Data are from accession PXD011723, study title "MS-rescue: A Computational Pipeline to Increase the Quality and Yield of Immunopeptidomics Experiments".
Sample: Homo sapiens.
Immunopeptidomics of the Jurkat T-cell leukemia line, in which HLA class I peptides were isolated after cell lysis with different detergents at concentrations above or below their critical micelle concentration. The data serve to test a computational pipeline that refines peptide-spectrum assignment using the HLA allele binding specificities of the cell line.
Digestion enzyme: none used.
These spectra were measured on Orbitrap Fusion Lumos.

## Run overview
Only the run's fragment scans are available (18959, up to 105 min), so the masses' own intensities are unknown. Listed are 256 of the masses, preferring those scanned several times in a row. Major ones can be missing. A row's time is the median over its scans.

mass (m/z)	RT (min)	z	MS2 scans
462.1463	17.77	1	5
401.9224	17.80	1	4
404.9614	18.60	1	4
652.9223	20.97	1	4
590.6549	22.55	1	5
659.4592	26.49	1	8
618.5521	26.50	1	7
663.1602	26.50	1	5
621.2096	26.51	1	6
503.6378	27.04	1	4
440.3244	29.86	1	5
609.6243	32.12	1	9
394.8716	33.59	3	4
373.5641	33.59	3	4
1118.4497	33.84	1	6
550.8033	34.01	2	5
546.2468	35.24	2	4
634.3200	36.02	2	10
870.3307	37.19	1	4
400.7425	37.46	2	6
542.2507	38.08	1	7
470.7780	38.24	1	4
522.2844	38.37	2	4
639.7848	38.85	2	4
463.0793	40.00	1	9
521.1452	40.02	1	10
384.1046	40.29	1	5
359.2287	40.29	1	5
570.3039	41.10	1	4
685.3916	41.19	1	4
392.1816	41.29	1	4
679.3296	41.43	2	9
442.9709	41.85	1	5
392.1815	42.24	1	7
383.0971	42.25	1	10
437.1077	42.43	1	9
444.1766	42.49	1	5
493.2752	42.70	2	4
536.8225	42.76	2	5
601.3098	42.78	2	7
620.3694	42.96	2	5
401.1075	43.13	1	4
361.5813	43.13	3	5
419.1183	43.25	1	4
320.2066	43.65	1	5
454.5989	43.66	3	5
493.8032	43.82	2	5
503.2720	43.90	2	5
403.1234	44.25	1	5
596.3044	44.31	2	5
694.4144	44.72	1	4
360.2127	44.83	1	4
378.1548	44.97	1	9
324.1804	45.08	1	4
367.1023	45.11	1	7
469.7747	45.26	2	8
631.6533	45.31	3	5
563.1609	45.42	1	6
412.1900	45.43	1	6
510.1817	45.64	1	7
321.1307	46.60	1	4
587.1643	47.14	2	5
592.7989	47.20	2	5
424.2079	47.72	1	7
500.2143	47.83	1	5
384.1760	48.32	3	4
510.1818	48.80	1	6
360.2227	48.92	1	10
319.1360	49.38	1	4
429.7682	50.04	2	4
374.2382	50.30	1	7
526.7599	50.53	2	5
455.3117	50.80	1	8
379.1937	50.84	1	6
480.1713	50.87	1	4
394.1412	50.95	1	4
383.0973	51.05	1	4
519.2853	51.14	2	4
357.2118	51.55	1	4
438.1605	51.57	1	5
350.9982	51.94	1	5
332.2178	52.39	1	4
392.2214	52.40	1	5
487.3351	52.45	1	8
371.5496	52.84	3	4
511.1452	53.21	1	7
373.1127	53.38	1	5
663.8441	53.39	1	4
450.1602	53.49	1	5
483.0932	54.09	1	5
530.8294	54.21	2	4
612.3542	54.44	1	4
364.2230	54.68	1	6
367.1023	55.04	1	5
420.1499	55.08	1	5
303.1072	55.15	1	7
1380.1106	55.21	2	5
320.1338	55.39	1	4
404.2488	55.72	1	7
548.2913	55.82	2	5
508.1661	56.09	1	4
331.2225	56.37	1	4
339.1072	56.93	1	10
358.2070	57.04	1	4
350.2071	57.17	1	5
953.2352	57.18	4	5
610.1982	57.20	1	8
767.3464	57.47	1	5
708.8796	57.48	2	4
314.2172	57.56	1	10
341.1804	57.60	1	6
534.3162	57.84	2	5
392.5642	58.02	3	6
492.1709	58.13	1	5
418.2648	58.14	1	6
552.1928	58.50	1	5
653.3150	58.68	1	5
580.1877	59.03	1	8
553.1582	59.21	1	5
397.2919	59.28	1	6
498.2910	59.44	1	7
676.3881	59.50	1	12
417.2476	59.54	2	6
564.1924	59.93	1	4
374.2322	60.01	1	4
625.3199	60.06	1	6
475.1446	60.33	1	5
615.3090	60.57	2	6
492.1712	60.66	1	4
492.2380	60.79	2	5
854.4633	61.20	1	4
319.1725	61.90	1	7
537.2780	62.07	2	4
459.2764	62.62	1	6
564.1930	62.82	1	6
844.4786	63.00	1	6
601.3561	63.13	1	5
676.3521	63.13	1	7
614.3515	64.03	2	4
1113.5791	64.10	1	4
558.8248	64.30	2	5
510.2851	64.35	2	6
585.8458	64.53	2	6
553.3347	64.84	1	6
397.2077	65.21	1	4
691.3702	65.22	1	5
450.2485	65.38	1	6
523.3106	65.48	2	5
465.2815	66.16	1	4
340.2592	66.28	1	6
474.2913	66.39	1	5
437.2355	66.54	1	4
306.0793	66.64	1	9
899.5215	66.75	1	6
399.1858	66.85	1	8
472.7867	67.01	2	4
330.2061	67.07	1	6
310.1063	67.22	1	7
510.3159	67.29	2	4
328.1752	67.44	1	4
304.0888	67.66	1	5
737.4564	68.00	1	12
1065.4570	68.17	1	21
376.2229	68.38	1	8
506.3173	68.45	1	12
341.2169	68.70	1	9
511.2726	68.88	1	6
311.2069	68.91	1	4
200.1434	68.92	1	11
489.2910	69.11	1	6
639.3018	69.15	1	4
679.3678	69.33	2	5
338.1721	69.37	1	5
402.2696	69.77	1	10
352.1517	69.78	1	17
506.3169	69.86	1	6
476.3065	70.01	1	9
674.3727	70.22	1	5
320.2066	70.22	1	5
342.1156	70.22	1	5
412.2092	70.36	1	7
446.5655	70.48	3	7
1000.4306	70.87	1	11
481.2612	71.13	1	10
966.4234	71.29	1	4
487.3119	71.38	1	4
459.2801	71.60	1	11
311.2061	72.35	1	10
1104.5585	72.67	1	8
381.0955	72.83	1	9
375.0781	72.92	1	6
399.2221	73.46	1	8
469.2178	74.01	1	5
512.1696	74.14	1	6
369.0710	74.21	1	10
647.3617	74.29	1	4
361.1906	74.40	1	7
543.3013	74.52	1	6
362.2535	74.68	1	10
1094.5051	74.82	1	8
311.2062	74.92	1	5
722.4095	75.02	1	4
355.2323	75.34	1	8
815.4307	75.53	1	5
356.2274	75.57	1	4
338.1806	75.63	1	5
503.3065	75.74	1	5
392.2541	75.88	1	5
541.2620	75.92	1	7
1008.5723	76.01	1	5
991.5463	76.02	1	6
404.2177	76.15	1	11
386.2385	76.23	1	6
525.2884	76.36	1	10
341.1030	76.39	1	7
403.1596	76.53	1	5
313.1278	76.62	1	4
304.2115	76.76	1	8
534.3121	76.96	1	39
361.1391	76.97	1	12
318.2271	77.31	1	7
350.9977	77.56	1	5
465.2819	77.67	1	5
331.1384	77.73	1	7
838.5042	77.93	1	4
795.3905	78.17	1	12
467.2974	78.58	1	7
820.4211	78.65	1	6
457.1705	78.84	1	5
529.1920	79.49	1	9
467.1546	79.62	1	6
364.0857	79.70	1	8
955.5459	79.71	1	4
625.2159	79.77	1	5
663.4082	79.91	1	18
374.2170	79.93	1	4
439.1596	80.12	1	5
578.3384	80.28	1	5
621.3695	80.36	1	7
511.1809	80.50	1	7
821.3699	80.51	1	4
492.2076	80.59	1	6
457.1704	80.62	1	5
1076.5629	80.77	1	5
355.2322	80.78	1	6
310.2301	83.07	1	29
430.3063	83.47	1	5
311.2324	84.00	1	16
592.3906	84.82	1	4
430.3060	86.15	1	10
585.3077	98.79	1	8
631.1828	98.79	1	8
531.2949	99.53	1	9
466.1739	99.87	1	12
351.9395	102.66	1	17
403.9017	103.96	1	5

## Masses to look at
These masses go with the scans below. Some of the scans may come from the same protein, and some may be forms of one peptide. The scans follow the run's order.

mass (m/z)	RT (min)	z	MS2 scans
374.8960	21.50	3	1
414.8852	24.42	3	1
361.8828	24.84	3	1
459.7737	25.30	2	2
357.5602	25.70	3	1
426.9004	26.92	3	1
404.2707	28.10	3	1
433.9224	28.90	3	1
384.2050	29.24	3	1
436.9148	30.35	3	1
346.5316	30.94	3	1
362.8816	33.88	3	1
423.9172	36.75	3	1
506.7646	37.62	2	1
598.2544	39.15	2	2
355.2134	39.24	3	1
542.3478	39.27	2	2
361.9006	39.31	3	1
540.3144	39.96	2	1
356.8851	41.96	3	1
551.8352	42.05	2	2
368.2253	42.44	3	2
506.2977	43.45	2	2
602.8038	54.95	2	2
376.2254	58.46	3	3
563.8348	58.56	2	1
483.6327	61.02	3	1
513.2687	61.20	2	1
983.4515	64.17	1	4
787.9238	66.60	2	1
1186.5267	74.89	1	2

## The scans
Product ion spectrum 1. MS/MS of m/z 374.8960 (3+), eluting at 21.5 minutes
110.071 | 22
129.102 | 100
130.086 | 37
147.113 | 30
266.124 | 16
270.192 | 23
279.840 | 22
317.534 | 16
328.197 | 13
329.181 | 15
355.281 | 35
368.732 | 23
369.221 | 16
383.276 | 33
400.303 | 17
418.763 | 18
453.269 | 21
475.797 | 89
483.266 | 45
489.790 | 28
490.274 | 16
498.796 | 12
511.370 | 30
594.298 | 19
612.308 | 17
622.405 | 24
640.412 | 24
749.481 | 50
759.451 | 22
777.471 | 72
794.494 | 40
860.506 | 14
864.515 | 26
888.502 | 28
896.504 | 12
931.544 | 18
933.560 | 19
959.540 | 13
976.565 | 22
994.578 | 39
What it could be:
1. RLLKEHQAK, probability 0.99
Protein: Biogenesis of lysosome-related organelles complex 1 subunit 1 (BLOC1S1, P78537)
Annotated peaks: 129.102 is y1-18, 777.471 is b6, 749.481 is a6, 483.266 is y4, 130.086 is y1-17, 355.281 is a3, 383.276 is b3, 511.370 is b4, 147.113 is y1, 888.502 is b7-17, 640.412 is b5, 622.405 is b5-18, 270.192 is b2, 110.071 is immonium H, 976.565 is b8, 453.269 is b7^2+, 594.298 is y5-18, 612.308 is y5, 266.124 is internal HQ, 369.221 is precursor-17^3+, 329.181 is y3-17, 959.540 is b8-17, 328.197 is y3-18

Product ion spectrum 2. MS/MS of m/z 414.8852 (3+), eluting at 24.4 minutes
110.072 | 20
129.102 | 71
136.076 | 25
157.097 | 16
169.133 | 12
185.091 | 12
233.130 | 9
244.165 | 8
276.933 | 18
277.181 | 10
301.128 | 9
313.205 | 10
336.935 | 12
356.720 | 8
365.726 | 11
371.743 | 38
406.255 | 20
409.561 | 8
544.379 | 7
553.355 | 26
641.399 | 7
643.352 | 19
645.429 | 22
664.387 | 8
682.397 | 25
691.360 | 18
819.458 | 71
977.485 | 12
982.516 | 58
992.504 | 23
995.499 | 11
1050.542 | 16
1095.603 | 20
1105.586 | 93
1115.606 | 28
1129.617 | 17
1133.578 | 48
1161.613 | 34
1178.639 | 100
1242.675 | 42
What it could be:
1. M[Oxidation]LYHEHLRK, probability 0.99
Protein: Nuclear pore complex protein Nup205 (NUP205, Q92621)
Annotated peaks: 129.102 is y1-18, 819.458 is y6, 982.516 is y7, 553.355 is y4, 682.397 is y5, 136.076 is immonium Y, 110.072 is immonium H, 1095.603 is y8, 277.181 is y4^2+, 233.130 is a2, 664.387 is y5-18

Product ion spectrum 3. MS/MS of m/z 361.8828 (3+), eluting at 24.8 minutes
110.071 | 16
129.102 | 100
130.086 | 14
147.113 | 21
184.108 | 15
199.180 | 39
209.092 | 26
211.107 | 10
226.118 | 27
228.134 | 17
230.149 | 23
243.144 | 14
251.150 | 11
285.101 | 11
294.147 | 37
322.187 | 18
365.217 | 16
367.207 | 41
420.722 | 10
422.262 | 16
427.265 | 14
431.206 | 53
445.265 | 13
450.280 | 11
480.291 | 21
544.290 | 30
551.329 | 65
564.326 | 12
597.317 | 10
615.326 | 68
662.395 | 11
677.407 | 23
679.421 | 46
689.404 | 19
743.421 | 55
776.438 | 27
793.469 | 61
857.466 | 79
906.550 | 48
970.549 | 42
What it could be:
1. ILNKAIHM[Oxidation]K, probability 0.99
Protein: Serine/threonine-protein kinase ATR (ATR, Q13535)
Annotated peaks: 129.102 is y1-18, 857.466 is y7, 615.326 is y5, 551.329 is y5-64, 793.469 is y7-64, 743.421 is y6, 431.206 is y3, 906.550 is y8-64, 679.421 is y6-64, 970.549 is y8, 367.207 is y3-64, 199.180 is a2, 294.147 is y2, 544.290 is y4, 230.149 is y2-64, 480.291 is y4-64, 147.113 is y1, 322.187 is internal AIH, 110.071 is immonium H, 427.265 is internal LNKA, 130.086 is y1-17, 450.280 is internal KAIH, 420.722 is y7-17^2+

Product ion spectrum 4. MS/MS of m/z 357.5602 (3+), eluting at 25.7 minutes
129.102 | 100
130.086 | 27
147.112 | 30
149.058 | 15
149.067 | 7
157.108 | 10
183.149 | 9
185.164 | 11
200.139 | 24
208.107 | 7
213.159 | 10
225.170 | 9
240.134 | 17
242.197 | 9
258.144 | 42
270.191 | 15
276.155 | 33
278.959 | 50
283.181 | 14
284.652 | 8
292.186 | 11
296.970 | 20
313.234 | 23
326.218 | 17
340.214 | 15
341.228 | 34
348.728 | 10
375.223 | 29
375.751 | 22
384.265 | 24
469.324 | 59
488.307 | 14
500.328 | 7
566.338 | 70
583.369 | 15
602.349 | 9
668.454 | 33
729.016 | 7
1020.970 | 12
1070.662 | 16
What it could be:
1. RIAKNLVEK, probability 0.85
2. RLAKNLVEK, probability 0.10
Protein: Golgi phosphoprotein 3-like (GOLPH3L, Q9H4A5) (or a close relative)
Annotated peaks, assuming the first: 129.102 is y1-18, 566.338 is b5-17, 469.324 is b4, 258.144 is y2-18, 341.228 is b3, 276.155 is y2, 147.112 is y1, 375.223 is y3, 130.086 is y1-17, 200.139 is internal AK, 313.234 is a3, 1070.662 is precursor, 270.191 is b2, 583.369 is b5, 340.214 is b6-17^2+, 283.181 is b5-18^2+, 488.307 is y4, 292.186 is b5^2+, 185.164 is internal LV-28, 348.728 is b6^2+, 213.159 is internal LV, 242.197 is a2, 602.349 is y5

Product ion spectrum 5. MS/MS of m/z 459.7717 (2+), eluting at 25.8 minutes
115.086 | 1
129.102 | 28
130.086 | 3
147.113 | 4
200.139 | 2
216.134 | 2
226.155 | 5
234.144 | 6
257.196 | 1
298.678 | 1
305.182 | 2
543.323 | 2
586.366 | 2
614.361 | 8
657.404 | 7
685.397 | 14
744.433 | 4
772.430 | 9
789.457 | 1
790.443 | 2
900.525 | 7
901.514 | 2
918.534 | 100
What it could be:
1. RISVSAASK, probability 0.99
Protein: Proteasome subunit beta type-8 (PSMB8, P28062)
Annotated peaks: 918.534 is precursor, 129.102 is y1-18, 685.397 is b7, 772.430 is b8, 614.361 is b6, 657.404 is a7, 234.144 is y2, 744.433 is a8, 147.113 is y1, 130.086 is y1-17, 586.366 is a6, 216.134 is y2-18, 305.182 is y3, 543.323 is b5, 298.678 is b6-18^2+

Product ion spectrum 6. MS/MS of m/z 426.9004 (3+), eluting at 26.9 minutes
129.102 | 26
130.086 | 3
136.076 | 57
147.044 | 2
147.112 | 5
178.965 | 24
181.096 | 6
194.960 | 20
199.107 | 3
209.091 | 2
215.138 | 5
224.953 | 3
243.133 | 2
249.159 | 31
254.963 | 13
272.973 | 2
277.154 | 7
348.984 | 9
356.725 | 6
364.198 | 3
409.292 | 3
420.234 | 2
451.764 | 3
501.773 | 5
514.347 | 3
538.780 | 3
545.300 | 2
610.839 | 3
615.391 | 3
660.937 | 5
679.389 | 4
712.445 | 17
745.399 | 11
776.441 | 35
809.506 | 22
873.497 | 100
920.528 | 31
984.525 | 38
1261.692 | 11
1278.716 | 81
What it could be:
1. YLEPPTM[Oxidation]RKK, probability 0.99
Protein: Golgi phosphoprotein 3-like (GOLPH3L, Q9H4A5)
Annotated peaks: 873.497 is y7, 136.076 is immonium Y, 984.525 is y8-18, 776.441 is y6, 249.159 is a2, 129.102 is y1-18, 712.445 is y6-64, 277.154 is b2, 181.096 is internal PT-18, 147.112 is y1, 215.138 is internal LE-28, 501.773 is y8^2+, 679.389 is y5, 615.391 is y5-64, 199.107 is internal PT, 514.347 is y4-64, 130.086 is y1-17, 243.133 is internal LE

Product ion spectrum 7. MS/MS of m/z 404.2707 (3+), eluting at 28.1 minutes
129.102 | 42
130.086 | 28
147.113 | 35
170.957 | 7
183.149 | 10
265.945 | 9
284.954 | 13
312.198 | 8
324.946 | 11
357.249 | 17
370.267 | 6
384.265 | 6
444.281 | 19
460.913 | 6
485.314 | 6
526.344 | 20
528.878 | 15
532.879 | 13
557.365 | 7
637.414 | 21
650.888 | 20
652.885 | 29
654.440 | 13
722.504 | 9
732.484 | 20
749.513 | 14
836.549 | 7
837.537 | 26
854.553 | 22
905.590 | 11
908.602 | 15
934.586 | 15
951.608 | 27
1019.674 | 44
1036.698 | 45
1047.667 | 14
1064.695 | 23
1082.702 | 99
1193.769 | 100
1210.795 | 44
What it could be:
1. KLRAGKLSPLK, probability 0.99
Protein: Histone-lysine N-methyltransferase 2A (KMT2A, Q03164)
Annotated peaks: 1082.702 is y10, 1036.698 is a10, 1210.795 is precursor, 129.102 is y1-18, 147.113 is y1, 130.086 is y1-17, 951.608 is b9, 1064.695 is b10, 854.553 is b8, 637.414 is b6-17, 526.344 is b5, 444.281 is y4, 357.249 is y3, 934.586 is b9-17, 749.513 is b7-18, 1047.667 is b10-17, 654.440 is b6, 836.549 is b8-18, 557.365 is y5, 485.314 is y9^2+, 384.265 is b7^2+

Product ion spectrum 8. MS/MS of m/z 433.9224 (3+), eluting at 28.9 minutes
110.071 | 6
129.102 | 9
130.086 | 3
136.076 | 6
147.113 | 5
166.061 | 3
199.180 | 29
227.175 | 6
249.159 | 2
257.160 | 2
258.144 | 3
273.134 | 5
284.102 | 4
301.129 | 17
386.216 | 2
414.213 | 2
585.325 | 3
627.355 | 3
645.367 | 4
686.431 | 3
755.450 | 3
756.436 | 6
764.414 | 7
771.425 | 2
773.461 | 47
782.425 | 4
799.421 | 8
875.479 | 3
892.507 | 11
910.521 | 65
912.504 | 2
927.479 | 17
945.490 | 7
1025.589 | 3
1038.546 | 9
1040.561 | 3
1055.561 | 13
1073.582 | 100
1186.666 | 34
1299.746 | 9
What it could be:
1. LIYHSARAIQK, probability 0.99
Protein: Endoplasmic reticulum-Golgi intermediate compartment protein 3 (ERGIC3, Q9Y282)
Annotated peaks: 1073.582 is y9, 910.521 is y8, 773.461 is y7, 1186.666 is y10, 199.180 is a2, 301.129 is internal YH, 892.507 is y8-18, 1299.746 is precursor, 129.102 is y1-18, 136.076 is immonium Y, 756.436 is y7-17, 227.175 is b2, 110.071 is immonium H, 273.134 is internal YH-28, 147.113 is y1, 686.431 is y6, 130.086 is y1-17, 755.450 is y7-18, 258.144 is y2-17, 585.325 is y10-17^2+, 1025.589 is b9, 912.504 is b8, 414.213 is internal IYH, 257.160 is y2-18, 386.216 is internal SARA

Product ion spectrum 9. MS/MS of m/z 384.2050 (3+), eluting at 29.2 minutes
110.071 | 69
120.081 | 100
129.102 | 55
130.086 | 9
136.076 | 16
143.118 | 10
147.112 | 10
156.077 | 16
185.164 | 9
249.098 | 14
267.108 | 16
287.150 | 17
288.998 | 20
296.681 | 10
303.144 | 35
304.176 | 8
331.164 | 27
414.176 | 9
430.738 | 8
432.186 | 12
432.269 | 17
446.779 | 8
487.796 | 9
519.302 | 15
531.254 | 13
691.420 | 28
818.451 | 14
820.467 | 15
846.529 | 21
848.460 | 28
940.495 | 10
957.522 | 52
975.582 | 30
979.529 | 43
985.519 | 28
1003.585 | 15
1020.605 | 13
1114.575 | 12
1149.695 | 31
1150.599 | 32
What it could be:
1. FRKSTVEHF, probability 0.99
Protein: Protein Jade-3 (JADE3, Q92613)
Annotated peaks: 120.081 is immonium F, 110.071 is immonium H, 957.522 is a8, 303.144 is y2, 1150.599 is precursor, 848.460 is b7, 985.519 is b8, 432.269 is b3, 287.150 is b2-17, 519.302 is b4, 820.467 is a7, 531.254 is y4, 432.186 is y3, 414.176 is y3-18, 304.176 is b2

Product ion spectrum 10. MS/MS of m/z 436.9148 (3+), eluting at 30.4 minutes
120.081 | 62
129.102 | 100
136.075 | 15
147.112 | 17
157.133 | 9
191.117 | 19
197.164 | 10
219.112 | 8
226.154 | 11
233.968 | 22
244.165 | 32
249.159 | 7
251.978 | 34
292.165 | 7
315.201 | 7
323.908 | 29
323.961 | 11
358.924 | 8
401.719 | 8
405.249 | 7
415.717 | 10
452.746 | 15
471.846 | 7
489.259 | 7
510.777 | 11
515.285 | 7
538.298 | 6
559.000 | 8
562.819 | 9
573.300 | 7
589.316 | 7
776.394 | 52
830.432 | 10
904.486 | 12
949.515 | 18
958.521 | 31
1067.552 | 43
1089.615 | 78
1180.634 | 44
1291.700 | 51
What it could be:
1. KLYKGQEFAPK, probability 0.99
Protein: GPI inositol-deacylase (PGAP1, Q75T13)
Annotated peaks: 129.102 is y1-18, 120.081 is immonium F, 776.394 is y7, 1180.634 is y10, 1067.552 is y9, 244.165 is y2, 147.112 is y1, 452.746 is y8^2+, 136.075 is immonium Y, 904.486 is y8, 226.154 is y2-18, 830.432 is b7-17, 489.259 is b8-17^2+, 573.300 is y5-18, 315.201 is y3, 405.249 is b3

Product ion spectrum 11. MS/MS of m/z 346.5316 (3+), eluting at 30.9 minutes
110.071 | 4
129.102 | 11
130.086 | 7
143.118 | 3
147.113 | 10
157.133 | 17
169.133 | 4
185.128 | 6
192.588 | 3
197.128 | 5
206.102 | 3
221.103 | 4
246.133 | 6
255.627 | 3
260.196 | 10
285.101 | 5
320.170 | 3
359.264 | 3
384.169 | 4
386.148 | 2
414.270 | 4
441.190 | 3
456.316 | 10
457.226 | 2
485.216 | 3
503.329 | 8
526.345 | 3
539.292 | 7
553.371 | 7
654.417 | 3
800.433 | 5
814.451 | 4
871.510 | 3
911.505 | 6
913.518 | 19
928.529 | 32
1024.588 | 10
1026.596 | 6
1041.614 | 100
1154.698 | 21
What it could be:
1. VM[Oxidation]HTPPVLK, probability 0.99
Protein: Proliferation marker protein Ki-67 (MKI67, P46013)
Annotated peaks: 129.102 is y1-18, 260.196 is y2, 456.316 is y4, 147.113 is y1, 553.371 is y5, 130.086 is y1-17, 384.169 is b3, 110.071 is immonium H, 320.170 is b3-64, 485.216 is b4, 654.417 is y6, 359.264 is y3, 192.588 is b3^2+

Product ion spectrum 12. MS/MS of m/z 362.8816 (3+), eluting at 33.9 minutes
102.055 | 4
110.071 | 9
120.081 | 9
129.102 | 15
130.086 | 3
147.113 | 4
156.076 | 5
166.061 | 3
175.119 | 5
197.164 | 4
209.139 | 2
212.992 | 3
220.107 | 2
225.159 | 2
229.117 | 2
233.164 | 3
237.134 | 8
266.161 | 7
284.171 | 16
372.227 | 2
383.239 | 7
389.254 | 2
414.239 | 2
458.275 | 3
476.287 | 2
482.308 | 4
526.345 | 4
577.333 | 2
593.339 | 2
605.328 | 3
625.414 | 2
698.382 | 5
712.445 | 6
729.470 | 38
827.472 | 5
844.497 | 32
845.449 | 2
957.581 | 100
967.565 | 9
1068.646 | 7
What it could be:
1. KLFSEVVHK, probability 0.99
Protein: Centromere-associated protein E (CENPE, Q02224)
Annotated peaks: 284.171 is y2, 129.102 is y1-18, 120.081 is immonium F, 110.071 is immonium H, 383.239 is y3, 266.161 is y2-18, 698.382 is y6, 102.055 is immonium E, 482.308 is y4, 147.113 is y1, 605.328 is b5, 458.275 is b4-18, 130.086 is y1-17, 225.159 is b2-17, 593.339 is y5-18, 389.254 is b3, 845.449 is y7, 476.287 is b4, 372.227 is b3-17, 577.333 is a5

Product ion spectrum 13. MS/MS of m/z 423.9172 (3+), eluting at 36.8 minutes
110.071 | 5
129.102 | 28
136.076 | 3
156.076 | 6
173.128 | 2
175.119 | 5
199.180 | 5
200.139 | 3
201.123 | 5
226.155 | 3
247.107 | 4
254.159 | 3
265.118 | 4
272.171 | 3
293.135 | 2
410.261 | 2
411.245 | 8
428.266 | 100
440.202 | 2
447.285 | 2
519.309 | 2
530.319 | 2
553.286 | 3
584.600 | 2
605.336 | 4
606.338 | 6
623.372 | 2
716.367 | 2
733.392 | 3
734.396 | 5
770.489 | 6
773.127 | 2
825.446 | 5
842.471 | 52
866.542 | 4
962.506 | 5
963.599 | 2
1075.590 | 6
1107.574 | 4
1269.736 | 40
What it could be:
1. RTIGISVDPRR, probability 0.55
2. another sequence or form, probability 0.45
Protein: Large ribosomal subunit protein eL13 (RPL13, P26373), if the peptide is right
Annotated peaks: 428.266 is b4, 842.471 is b8, 1269.736 is precursor, 411.245 is y3-17, 201.123 is internal IS, 175.119 is y1, 825.446 is b8-17, 254.159 is internal PR, 410.261 is y3-18, 173.128 is internal IS-28

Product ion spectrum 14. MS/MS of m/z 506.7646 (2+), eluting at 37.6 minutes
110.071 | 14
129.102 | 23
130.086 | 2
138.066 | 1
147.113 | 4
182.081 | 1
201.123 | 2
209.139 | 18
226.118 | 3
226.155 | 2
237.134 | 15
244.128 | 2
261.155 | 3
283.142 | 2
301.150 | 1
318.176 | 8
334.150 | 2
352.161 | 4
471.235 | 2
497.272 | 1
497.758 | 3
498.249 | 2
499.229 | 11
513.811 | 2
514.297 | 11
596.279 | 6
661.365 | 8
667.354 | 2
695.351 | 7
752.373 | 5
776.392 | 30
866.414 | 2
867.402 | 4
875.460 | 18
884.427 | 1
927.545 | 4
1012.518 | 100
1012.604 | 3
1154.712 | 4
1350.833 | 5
What it could be:
1. HVDFPVGNK, probability 0.99
Protein: G2/M phase-specific E3 ubiquitin-protein ligase (G2E3, Q7L622)
Annotated peaks: 1012.518 is precursor, 776.392 is y7, 129.102 is y1-18, 875.460 is y8, 209.139 is a2, 237.134 is b2, 110.071 is immonium H, 499.229 is b4, 514.297 is y5, 661.365 is y6, 318.176 is y3, 695.351 is b6, 596.279 is b5, 752.373 is b7, 352.161 is b3, 147.113 is y1, 497.758 is precursor-18^2+, 261.155 is y2, 866.414 is b8, 498.249 is precursor-17^2+, 667.354 is a6, 334.150 is b3-18, 471.235 is a4, 130.086 is y1-17, 244.128 is y2-17, 497.272 is y5-17, 301.150 is y3-17

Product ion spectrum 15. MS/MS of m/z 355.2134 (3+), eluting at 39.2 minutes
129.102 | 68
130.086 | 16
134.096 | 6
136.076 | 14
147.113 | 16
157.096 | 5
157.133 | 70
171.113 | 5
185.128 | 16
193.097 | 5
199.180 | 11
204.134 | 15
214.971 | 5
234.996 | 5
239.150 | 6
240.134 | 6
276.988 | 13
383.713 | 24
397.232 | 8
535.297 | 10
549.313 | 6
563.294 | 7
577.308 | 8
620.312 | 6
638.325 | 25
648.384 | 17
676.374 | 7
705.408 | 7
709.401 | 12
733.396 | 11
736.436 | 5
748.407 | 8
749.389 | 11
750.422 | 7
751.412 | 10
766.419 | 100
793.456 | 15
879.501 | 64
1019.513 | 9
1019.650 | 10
What it could be:
1. AILGYRSVGK, probability 0.99
Protein: GTP-binding protein Rheb (RHEB, Q15382)
Annotated peaks: 766.419 is y7, 157.133 is a2, 129.102 is y1-18, 879.501 is y8, 383.713 is y7^2+, 130.086 is y1-17, 185.128 is b2, 147.113 is y1, 204.134 is y2, 136.076 is immonium Y, 709.401 is y6, 749.389 is y7-17, 748.407 is y7-18, 157.096 is internal VG, 171.113 is internal LG

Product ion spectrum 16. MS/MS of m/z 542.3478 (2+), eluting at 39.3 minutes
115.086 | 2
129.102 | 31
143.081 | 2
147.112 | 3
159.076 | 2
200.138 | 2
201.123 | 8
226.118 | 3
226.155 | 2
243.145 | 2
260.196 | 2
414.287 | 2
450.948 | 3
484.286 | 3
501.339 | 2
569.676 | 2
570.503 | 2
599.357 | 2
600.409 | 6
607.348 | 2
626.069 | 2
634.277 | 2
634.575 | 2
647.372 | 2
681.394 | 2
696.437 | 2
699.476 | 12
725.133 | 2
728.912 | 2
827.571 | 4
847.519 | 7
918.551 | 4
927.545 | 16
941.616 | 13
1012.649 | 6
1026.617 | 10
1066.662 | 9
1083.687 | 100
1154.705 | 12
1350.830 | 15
What it could be:
1. AANKVVLQLK, probability 0.99
Protein: COMM domain-containing protein 8 (COMMD8, Q9NX08)
Annotated peaks: 1083.687 is precursor, 129.102 is y1-18, 941.616 is y8, 699.476 is y6, 600.409 is y5, 1012.649 is y9, 827.571 is y7, 484.286 is b5, 147.112 is y1, 115.086 is a2, 501.339 is y4, 260.196 is y2, 143.081 is b2, 414.287 is y7^2+, 696.437 is b7

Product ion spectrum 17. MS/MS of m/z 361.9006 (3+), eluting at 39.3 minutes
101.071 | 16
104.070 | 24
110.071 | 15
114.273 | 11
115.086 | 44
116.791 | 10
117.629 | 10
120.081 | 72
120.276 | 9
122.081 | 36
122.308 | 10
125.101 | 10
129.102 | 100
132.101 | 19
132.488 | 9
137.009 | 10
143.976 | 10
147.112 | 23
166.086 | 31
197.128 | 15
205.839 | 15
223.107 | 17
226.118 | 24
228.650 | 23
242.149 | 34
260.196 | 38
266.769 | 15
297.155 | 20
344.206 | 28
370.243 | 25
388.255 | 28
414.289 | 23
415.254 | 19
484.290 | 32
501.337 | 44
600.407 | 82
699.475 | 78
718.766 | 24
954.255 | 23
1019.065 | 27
The same neutral mass as scan 16, at another charge and at about the same time. The peaks in common include that scan's b5, y1, y2, y4, y5, y6 and y7^2+.
What it could be:
1. AANKVVLQLK, probability 0.99
Protein: COMM domain-containing protein 8 (COMMD8, Q9NX08)
Annotated peaks: 129.102 is y1-18, 600.407 is y5, 699.475 is y6, 115.086 is a2, 501.337 is y4, 260.196 is y2, 484.290 is b5, 388.255 is y3, 370.243 is y3-18, 414.289 is y7^2+, 147.112 is y1, 101.071 is immonium Q

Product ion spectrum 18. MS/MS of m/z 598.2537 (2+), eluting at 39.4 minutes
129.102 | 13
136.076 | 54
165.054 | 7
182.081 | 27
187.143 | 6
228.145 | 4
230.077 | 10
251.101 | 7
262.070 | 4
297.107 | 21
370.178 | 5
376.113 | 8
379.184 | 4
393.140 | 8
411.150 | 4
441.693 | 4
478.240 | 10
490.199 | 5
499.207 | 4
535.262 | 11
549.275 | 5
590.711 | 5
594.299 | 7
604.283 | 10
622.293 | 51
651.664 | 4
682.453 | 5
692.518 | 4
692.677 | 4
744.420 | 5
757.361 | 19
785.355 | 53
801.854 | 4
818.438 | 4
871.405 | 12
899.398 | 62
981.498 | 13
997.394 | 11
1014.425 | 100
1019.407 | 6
What it could be:
1. ARYSGSYNDY, probability 0.99
Protein: RNA-binding protein 14 (RBM14, Q96PK6)
Annotated peaks: 1014.425 is b9, 899.398 is b8, 136.076 is immonium Y, 785.355 is b7, 622.293 is b6, 182.081 is y1, 297.107 is y2, 757.361 is a7, 871.405 is a8, 997.394 is b9-17, 535.262 is b5, 604.283 is b6-18, 230.077 is internal ND, 478.240 is b4, 393.140 is y3-18, 594.299 is a6, 251.101 is internal YS, 441.693 is b8-17^2+, 411.150 is y3, 228.145 is b2, 499.207 is b9-17^2+

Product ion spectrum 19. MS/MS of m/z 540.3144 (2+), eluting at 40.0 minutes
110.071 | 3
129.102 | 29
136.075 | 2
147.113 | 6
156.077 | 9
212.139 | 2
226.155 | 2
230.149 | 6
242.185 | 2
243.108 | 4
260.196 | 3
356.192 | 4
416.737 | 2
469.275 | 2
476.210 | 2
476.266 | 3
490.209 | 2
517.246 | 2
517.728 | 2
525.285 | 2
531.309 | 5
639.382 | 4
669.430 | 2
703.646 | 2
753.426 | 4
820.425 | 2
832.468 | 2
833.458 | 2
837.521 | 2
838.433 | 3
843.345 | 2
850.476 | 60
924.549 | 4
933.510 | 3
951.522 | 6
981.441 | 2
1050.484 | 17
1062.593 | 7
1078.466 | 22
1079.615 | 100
What it could be:
1. KTPNGLILSH, probability 0.99
Protein: Ribosome production factor 1 (RPF1, Q9H9Y2)
Annotated peaks: 1079.615 is precursor, 850.476 is y8, 156.077 is y1, 230.149 is b2, 951.522 is y9, 531.309 is precursor-18^2+, 924.549 is b9, 356.192 is y3, 753.426 is y7, 243.108 is y2, 639.382 is y6, 476.266 is y9^2+, 933.510 is y9-18, 110.071 is immonium H, 212.139 is b2-18, 837.521 is b8, 832.468 is y8-18, 416.737 is y8-18^2+, 469.275 is y4

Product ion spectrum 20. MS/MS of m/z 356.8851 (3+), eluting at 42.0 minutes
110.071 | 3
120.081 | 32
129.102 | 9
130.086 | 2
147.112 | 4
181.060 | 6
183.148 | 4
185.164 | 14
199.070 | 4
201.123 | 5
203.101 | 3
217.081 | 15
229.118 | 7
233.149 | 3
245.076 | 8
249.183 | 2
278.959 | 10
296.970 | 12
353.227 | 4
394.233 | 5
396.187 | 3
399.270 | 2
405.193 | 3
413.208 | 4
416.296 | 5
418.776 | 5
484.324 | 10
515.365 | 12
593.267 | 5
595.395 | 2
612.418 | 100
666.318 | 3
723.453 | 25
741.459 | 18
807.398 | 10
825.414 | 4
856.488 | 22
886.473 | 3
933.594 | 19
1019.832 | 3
What it could be:
1. VIDEPVRLK, probability 0.99
Protein: Proliferation marker protein Ki-67 (MKI67, P46013)
Annotated peaks: 612.418 is y5, 723.453 is y6-18, 856.488 is y7, 741.459 is y6, 217.081 is internal DE-28, 185.164 is a2, 515.365 is y4, 129.102 is y1-18, 245.076 is internal DE, 229.118 is internal ID, 416.296 is y3, 201.123 is internal ID-28, 147.112 is y1, 353.227 is internal PVR, 130.086 is y1-17, 595.395 is y5-17, 399.270 is y3-17

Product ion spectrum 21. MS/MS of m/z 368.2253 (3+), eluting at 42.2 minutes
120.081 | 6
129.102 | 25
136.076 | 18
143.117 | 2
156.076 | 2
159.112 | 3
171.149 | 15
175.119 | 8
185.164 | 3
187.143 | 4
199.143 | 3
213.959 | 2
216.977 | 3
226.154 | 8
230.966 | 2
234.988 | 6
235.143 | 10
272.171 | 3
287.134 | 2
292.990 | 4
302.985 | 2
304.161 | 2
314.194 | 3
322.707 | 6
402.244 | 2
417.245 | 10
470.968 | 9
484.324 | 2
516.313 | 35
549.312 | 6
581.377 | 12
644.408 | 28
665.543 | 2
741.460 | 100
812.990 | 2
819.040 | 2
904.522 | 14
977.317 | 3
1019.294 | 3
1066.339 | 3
What it could be:
1. VVYPKVIER, probability 0.99
Protein: Adenylosuccinate lyase (ADSL, P30566)
Annotated peaks: 741.460 is y6, 516.313 is y4, 644.408 is y5, 136.076 is immonium Y, 171.149 is a2, 904.522 is y7, 417.245 is y3, 226.154 is internal PK, 175.119 is y1, 322.707 is y5^2+, 314.194 is y5-17^2+, 199.143 is b2, 304.161 is y2, 287.134 is y2-17

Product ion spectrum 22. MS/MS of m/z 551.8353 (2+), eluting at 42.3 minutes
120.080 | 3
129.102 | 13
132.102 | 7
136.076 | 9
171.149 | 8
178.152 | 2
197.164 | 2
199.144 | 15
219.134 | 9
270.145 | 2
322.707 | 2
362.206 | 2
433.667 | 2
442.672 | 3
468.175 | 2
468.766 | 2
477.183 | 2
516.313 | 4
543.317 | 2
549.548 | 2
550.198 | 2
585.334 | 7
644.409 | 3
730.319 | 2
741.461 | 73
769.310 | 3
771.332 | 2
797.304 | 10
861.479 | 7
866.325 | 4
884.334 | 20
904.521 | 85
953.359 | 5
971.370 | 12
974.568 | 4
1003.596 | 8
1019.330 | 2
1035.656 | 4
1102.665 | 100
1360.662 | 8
Same neutral mass as scan 21, in a different charge state and at about the same time. Recurring here: scan 21's b2, y4, y5, y5^2+, y6 and y7.
What it could be:
1. VVYPKVIER, probability 0.99
Protein: Adenylosuccinate lyase (ADSL, P30566)
Annotated peaks: 1102.665 is precursor, 904.521 is y7, 741.461 is y6, 199.144 is b2, 136.076 is immonium Y, 171.149 is a2, 1003.596 is y8, 516.313 is y4, 644.409 is y5, 322.707 is y5^2+, 543.317 is precursor-17^2+, 362.206 is b3

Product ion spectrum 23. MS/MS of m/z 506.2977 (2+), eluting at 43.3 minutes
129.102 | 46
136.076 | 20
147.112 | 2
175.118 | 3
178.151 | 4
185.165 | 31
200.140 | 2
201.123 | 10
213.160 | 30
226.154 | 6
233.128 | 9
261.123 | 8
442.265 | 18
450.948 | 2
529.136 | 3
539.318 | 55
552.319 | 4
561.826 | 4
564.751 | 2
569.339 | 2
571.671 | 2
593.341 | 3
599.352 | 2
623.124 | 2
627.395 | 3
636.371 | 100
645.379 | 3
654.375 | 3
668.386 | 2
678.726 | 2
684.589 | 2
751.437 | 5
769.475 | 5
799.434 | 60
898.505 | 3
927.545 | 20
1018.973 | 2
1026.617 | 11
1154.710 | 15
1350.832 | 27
What it could be:
1. IVYPPPPTK, probability 0.99
Protein: Sentrin-specific protease 7 (SENP7, Q9BQF6)
Annotated peaks: 636.371 is y6, 799.434 is y7, 539.318 is y5, 129.102 is y1-18, 185.165 is a2, 213.160 is b2, 136.076 is immonium Y, 442.265 is y4, 233.128 is internal YP-28, 261.123 is internal YP, 552.319 is b5-18, 898.505 is y8, 147.112 is y1

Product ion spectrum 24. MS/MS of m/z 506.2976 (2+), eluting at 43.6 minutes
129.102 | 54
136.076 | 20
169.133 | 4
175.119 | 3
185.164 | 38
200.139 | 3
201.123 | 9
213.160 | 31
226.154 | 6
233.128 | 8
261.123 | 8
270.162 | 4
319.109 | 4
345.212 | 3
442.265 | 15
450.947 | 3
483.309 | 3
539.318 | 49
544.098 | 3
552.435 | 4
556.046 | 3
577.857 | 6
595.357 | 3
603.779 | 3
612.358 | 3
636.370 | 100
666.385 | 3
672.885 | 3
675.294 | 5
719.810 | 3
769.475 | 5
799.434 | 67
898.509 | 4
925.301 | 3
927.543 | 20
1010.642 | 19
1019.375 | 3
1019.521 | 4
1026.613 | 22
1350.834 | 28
Same precursor as scan 23 and at about the same time. Shared peaks include that scan's b2, y4, y5, y6, y7 and y8.
What it could be:
1. IVYPPPPTK, probability 0.99
Protein: Sentrin-specific protease 7 (SENP7, Q9BQF6)
Annotated peaks: 636.370 is y6, 799.434 is y7, 129.102 is y1-18, 539.318 is y5, 185.164 is a2, 213.160 is b2, 136.076 is immonium Y, 442.265 is y4, 233.128 is internal YP-28, 261.123 is internal YP, 898.509 is y8, 270.162 is y5^2+, 345.212 is y3

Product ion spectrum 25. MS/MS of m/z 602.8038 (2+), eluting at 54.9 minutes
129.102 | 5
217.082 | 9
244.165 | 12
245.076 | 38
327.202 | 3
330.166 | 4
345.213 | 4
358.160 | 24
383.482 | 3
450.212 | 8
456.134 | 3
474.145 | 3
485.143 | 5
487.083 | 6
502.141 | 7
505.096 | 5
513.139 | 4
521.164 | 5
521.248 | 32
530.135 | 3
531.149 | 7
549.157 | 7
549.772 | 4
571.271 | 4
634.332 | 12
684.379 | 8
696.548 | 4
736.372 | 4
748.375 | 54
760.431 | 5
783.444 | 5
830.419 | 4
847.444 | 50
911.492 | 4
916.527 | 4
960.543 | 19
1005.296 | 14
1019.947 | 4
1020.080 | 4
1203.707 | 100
What it could be:
1. DEIVNIARQM[Oxidation], probability 0.99
Protein: Large ribosomal subunit protein uL11 (RPL12, P30050)
Annotated peaks: 748.375 is y6, 847.444 is y7, 245.076 is b2, 521.248 is y4, 358.160 is b3, 634.332 is y5, 217.082 is a2, 684.379 is y6-64, 450.212 is y3, 783.444 is y7-64, 911.492 is b8, 330.166 is a3, 830.419 is y7-17, 571.271 is b5, 327.202 is internal IVN

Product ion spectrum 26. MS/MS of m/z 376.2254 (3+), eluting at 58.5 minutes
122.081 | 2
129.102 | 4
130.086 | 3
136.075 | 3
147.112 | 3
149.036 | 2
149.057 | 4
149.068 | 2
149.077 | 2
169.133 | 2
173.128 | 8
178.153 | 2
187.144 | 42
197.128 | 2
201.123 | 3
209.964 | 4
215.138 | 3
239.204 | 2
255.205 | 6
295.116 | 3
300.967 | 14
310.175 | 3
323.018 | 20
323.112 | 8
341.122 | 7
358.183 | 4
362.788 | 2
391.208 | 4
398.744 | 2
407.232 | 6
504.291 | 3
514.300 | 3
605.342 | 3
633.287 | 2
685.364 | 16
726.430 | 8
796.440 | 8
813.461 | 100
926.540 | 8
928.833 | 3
What it could be:
1. VTISFRIYK, probability 0.99
Protein: Reticulon-3 (RTN3, O95197) (or a close relative)
Annotated peaks: 813.461 is y6, 187.144 is internal TI-28, 926.540 is y7, 796.440 is y6-17, 173.128 is a2, 726.430 is y5, 407.232 is y6^2+, 391.208 is internal SFR, 129.102 is y1-18, 215.138 is internal TI, 504.291 is internal ISFR, 147.112 is y1, 136.075 is immonium Y, 201.123 is b2, 310.175 is y2, 514.300 is y8^2+, 130.086 is y1-17, 197.128 is internal TI-18

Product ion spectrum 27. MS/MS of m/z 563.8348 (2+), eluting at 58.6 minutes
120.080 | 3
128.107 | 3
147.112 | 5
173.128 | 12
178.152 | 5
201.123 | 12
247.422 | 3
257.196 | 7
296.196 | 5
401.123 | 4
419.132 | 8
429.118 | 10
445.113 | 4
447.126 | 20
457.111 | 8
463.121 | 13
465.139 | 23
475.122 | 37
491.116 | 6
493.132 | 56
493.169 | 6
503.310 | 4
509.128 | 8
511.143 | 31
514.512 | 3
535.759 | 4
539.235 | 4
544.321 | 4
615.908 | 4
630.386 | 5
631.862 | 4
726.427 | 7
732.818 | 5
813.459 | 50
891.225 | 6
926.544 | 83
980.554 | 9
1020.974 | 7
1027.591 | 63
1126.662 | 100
Same neutral mass as scan 26, at another charge and at about the same time. The peaks in common include scan 26's b2, y1, y5, y6 and y7.
What it could be:
1. VTISFRIYK, probability 0.99
Protein: Reticulon-3 (RTN3, O95197) (or a close relative)
Annotated peaks: 1126.662 is precursor, 926.544 is y7, 1027.591 is y8, 813.459 is y6, 173.128 is a2, 201.123 is b2, 980.554 is b8, 726.427 is y5, 296.196 is b3-18, 147.112 is y1, 120.080 is immonium F

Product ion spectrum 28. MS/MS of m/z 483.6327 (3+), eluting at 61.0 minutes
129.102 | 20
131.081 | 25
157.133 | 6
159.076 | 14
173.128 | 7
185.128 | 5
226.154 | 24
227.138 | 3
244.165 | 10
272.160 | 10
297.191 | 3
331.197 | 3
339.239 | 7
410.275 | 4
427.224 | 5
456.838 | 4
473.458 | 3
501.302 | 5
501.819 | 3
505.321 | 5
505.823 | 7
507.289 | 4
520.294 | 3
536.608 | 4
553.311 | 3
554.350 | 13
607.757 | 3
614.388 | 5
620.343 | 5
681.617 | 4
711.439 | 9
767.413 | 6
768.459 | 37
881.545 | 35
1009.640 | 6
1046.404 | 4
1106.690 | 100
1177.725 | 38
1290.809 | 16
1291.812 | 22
What it could be:
1. SALAPKIGPLGLSPK, probability 0.99
Protein: Large ribosomal subunit protein uL11 (RPL12, P30050)
Annotated peaks: 1106.690 is y11, 1177.725 is y12, 768.459 is y8, 881.545 is y9, 131.081 is a2, 226.154 is y2-18, 1291.812 is y13 isotope, 129.102 is y1-18, 1290.809 is y13, 159.076 is b2, 244.165 is y2, 272.160 is b3, 711.439 is y7, 339.239 is internal PKI, 1009.640 is y10, 157.133 is internal AL-28, 501.302 is y5, 614.388 is y6, 505.321 is y10^2+, 185.128 is internal AL, 410.275 is internal LAPK, 227.138 is y2-17, 297.191 is internal APK, 331.197 is y3

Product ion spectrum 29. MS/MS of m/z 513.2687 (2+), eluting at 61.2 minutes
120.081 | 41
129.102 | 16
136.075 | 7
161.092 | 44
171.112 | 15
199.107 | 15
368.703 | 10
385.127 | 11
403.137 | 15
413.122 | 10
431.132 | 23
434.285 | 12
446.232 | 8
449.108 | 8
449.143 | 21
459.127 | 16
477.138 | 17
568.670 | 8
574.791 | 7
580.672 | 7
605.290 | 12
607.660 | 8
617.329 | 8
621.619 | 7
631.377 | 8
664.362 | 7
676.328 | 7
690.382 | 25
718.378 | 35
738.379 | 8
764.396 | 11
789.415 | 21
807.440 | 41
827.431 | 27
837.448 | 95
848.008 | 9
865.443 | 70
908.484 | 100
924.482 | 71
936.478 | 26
What it could be:
1. TPYKDIFAA, probability 0.99
Protein: Cytochrome c oxidase assembly protein COX18, mitochondrial (COX18, Q8N8Q8)
Annotated peaks: 908.484 is a8, 837.448 is a7, 924.482 is y8, 865.443 is b7, 161.092 is y2, 120.081 is immonium F, 718.378 is b6, 827.431 is y7, 936.478 is b8, 690.382 is a6, 199.107 is b2, 171.112 is a2, 605.290 is b5, 764.396 is internal PYKDIF, 617.329 is internal PYKDI, 136.075 is immonium Y, 664.362 is y6

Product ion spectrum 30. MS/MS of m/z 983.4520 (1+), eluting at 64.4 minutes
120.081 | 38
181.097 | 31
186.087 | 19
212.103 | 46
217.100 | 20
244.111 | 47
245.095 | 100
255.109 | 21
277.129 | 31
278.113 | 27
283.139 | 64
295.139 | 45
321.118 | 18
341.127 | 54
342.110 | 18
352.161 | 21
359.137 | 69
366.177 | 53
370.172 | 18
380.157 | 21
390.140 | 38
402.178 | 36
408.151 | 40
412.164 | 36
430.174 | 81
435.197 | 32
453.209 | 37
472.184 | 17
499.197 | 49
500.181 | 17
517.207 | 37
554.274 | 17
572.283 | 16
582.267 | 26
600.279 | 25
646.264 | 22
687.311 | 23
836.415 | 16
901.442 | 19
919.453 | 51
What it could be:
1. M[Oxidation]PNASFSTL, probability 0.99
Protein: T cell receptor beta variable 12-3 (TRBV12-3, P01733) (or a close relative)
Annotated peaks: 245.095 is b2, 430.174 is b4, 359.137 is b3, 283.139 is internal PNA, 366.177 is b4-64, 919.453 is precursor-64, 499.197 is b5-18, 295.139 is b3-64, 120.081 is immonium F, 453.209 is b5-64, 517.207 is b5, 402.178 is a4, 412.164 is b4-18, 181.097 is b2-64, 600.279 is b6-64, 687.311 is b7-64, 646.264 is b6-18, 217.100 is a2, 370.172 is internal PNAS, 500.181 is b5-17, 836.415 is y8

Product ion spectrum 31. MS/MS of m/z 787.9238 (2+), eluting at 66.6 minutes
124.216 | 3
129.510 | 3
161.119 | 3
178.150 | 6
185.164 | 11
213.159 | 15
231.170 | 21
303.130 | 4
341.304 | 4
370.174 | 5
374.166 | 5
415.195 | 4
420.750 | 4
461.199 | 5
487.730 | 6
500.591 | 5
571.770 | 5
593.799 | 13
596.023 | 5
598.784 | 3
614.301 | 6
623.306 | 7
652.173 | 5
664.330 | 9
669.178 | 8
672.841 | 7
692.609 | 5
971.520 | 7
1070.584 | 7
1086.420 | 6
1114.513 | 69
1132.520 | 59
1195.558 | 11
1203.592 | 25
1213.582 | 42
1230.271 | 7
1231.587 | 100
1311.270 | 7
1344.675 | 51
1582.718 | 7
What it could be:
1. ASSGASGGKIDNSVLVL, probability 0.90
Protein: Apoptosis-inducing factor 1, mitochondrial (AIFM1, O95831)
Annotated peaks: 1231.587 is b14, 1114.513 is b13-18, 1132.520 is b13, 1344.675 is b15, 1213.582 is b14-18, 1203.592 is a14, 231.170 is y2, 213.159 is y2-18, 664.330 is b15-17^2+, 672.841 is b15^2+, 461.199 is b6, 374.166 is b5, 303.130 is b4

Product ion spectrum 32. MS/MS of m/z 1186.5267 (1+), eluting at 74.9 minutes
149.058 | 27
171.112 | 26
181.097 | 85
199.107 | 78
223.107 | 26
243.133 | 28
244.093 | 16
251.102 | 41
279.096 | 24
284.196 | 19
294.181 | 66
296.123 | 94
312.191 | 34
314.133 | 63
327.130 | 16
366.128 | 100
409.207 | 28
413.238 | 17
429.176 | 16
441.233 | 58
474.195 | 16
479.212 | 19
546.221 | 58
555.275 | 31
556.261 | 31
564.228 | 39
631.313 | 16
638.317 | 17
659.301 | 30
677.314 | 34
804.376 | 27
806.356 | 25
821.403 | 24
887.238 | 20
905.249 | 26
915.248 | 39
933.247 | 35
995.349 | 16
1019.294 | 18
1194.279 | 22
What it could be:
1. SYDPTIENTF, probability 0.99
Protein: GTP-binding protein Rheb (RHEB, Q15382)
Annotated peaks: 366.128 is b3, 296.123 is internal DPT-18, 294.181 is internal PTI-18, 314.133 is internal DPT, 546.221 is b5-18, 441.233 is internal PTIE, 251.102 is b2, 564.228 is b5, 312.191 is internal PTI, 677.314 is b6, 555.275 is internal PTIEN, 659.301 is b6-18, 804.376 is y7-17, 223.107 is a2, 806.356 is b7, 821.403 is y7

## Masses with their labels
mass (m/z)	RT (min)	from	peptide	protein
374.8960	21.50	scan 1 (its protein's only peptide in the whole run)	RLLKEHQAK	BLOC1S1 (rests on one peptide)
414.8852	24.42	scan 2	M[Oxidation]LYHEHLRK	NUP205
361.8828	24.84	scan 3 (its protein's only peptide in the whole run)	ILNKAIHM[Oxidation]K	ATR (rests on one peptide)
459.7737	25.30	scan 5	RISVSAASK	PSMB8
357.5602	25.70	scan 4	RIAKNLVEK	GOLPH3L (or a close relative)
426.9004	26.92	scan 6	YLEPPTM[Oxidation]RKK	GOLPH3L
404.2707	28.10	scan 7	KLRAGKLSPLK	KMT2A
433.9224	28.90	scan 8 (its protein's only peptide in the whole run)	LIYHSARAIQK	ERGIC3 (rests on one peptide)
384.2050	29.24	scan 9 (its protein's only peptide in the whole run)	FRKSTVEHF	JADE3 (rests on one peptide)
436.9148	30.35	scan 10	KLYKGQEFAPK	PGAP1
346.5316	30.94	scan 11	VM[Oxidation]HTPPVLK	MKI67
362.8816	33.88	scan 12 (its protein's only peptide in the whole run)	KLFSEVVHK	CENPE (rests on one peptide)
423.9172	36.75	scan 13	RTIGISVDPRR (uncertain)	RPL13, if the peptide is right
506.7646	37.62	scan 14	HVDFPVGNK	G2E3
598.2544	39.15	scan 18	ARYSGSYNDY	RBM14
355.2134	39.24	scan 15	AILGYRSVGK	RHEB
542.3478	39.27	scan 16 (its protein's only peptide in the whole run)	AANKVVLQLK	COMMD8 (rests on one peptide)
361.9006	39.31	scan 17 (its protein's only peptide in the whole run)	AANKVVLQLK	COMMD8 (rests on one peptide)
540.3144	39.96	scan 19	KTPNGLILSH	RPF1
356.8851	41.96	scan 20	VIDEPVRLK	MKI67
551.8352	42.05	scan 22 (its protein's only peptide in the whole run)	VVYPKVIER	ADSL (rests on one peptide)
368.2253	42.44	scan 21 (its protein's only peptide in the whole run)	VVYPKVIER	ADSL (rests on one peptide)
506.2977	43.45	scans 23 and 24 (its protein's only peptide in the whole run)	IVYPPPPTK	SENP7 (rests on one peptide)
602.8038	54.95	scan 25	DEIVNIARQM[Oxidation]	RPL12
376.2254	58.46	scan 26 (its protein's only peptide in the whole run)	VTISFRIYK	RTN3 (or a close relative) (rests on one peptide)
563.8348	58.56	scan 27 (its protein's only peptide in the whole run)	VTISFRIYK	RTN3 (or a close relative) (rests on one peptide)
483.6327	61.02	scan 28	SALAPKIGPLGLSPK	RPL12
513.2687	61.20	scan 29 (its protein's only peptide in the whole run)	TPYKDIFAA	COX18 (rests on one peptide)
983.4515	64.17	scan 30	M[Oxidation]PNASFSTL	TRBV12-3 (or a close relative)
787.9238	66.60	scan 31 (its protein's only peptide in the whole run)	ASSGASGGKIDNSVLVL	AIFM1 (rests on one peptide)
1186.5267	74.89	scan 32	SYDPTIENTF	RHEB

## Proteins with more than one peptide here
- Scans 4 and 6: 2 peptides of Golgi phosphoprotein 3-like (GOLPH3L, Q9H4A5). These scans cover residues 90-99 and 162-170 of its 285 residues. 1 of the peptides could also come from a close relative.
- Scans 11 and 20: 2 peptides of Proliferation marker protein Ki-67 (MKI67, P46013). These scans cover residues 75-83 and 540-548 of its 3256 residues.
- Scans 15 and 32: 2 peptides of GTP-binding protein Rheb (RHEB, Q15382). These scans cover residues 10-19 and 34-43 of its 184 residues.
- Scans 25 and 28: 2 peptides of Large ribosomal subunit protein uL11 (RPL12, P30050). These scans cover residues 26-40 and 107-116 of its 165 residues.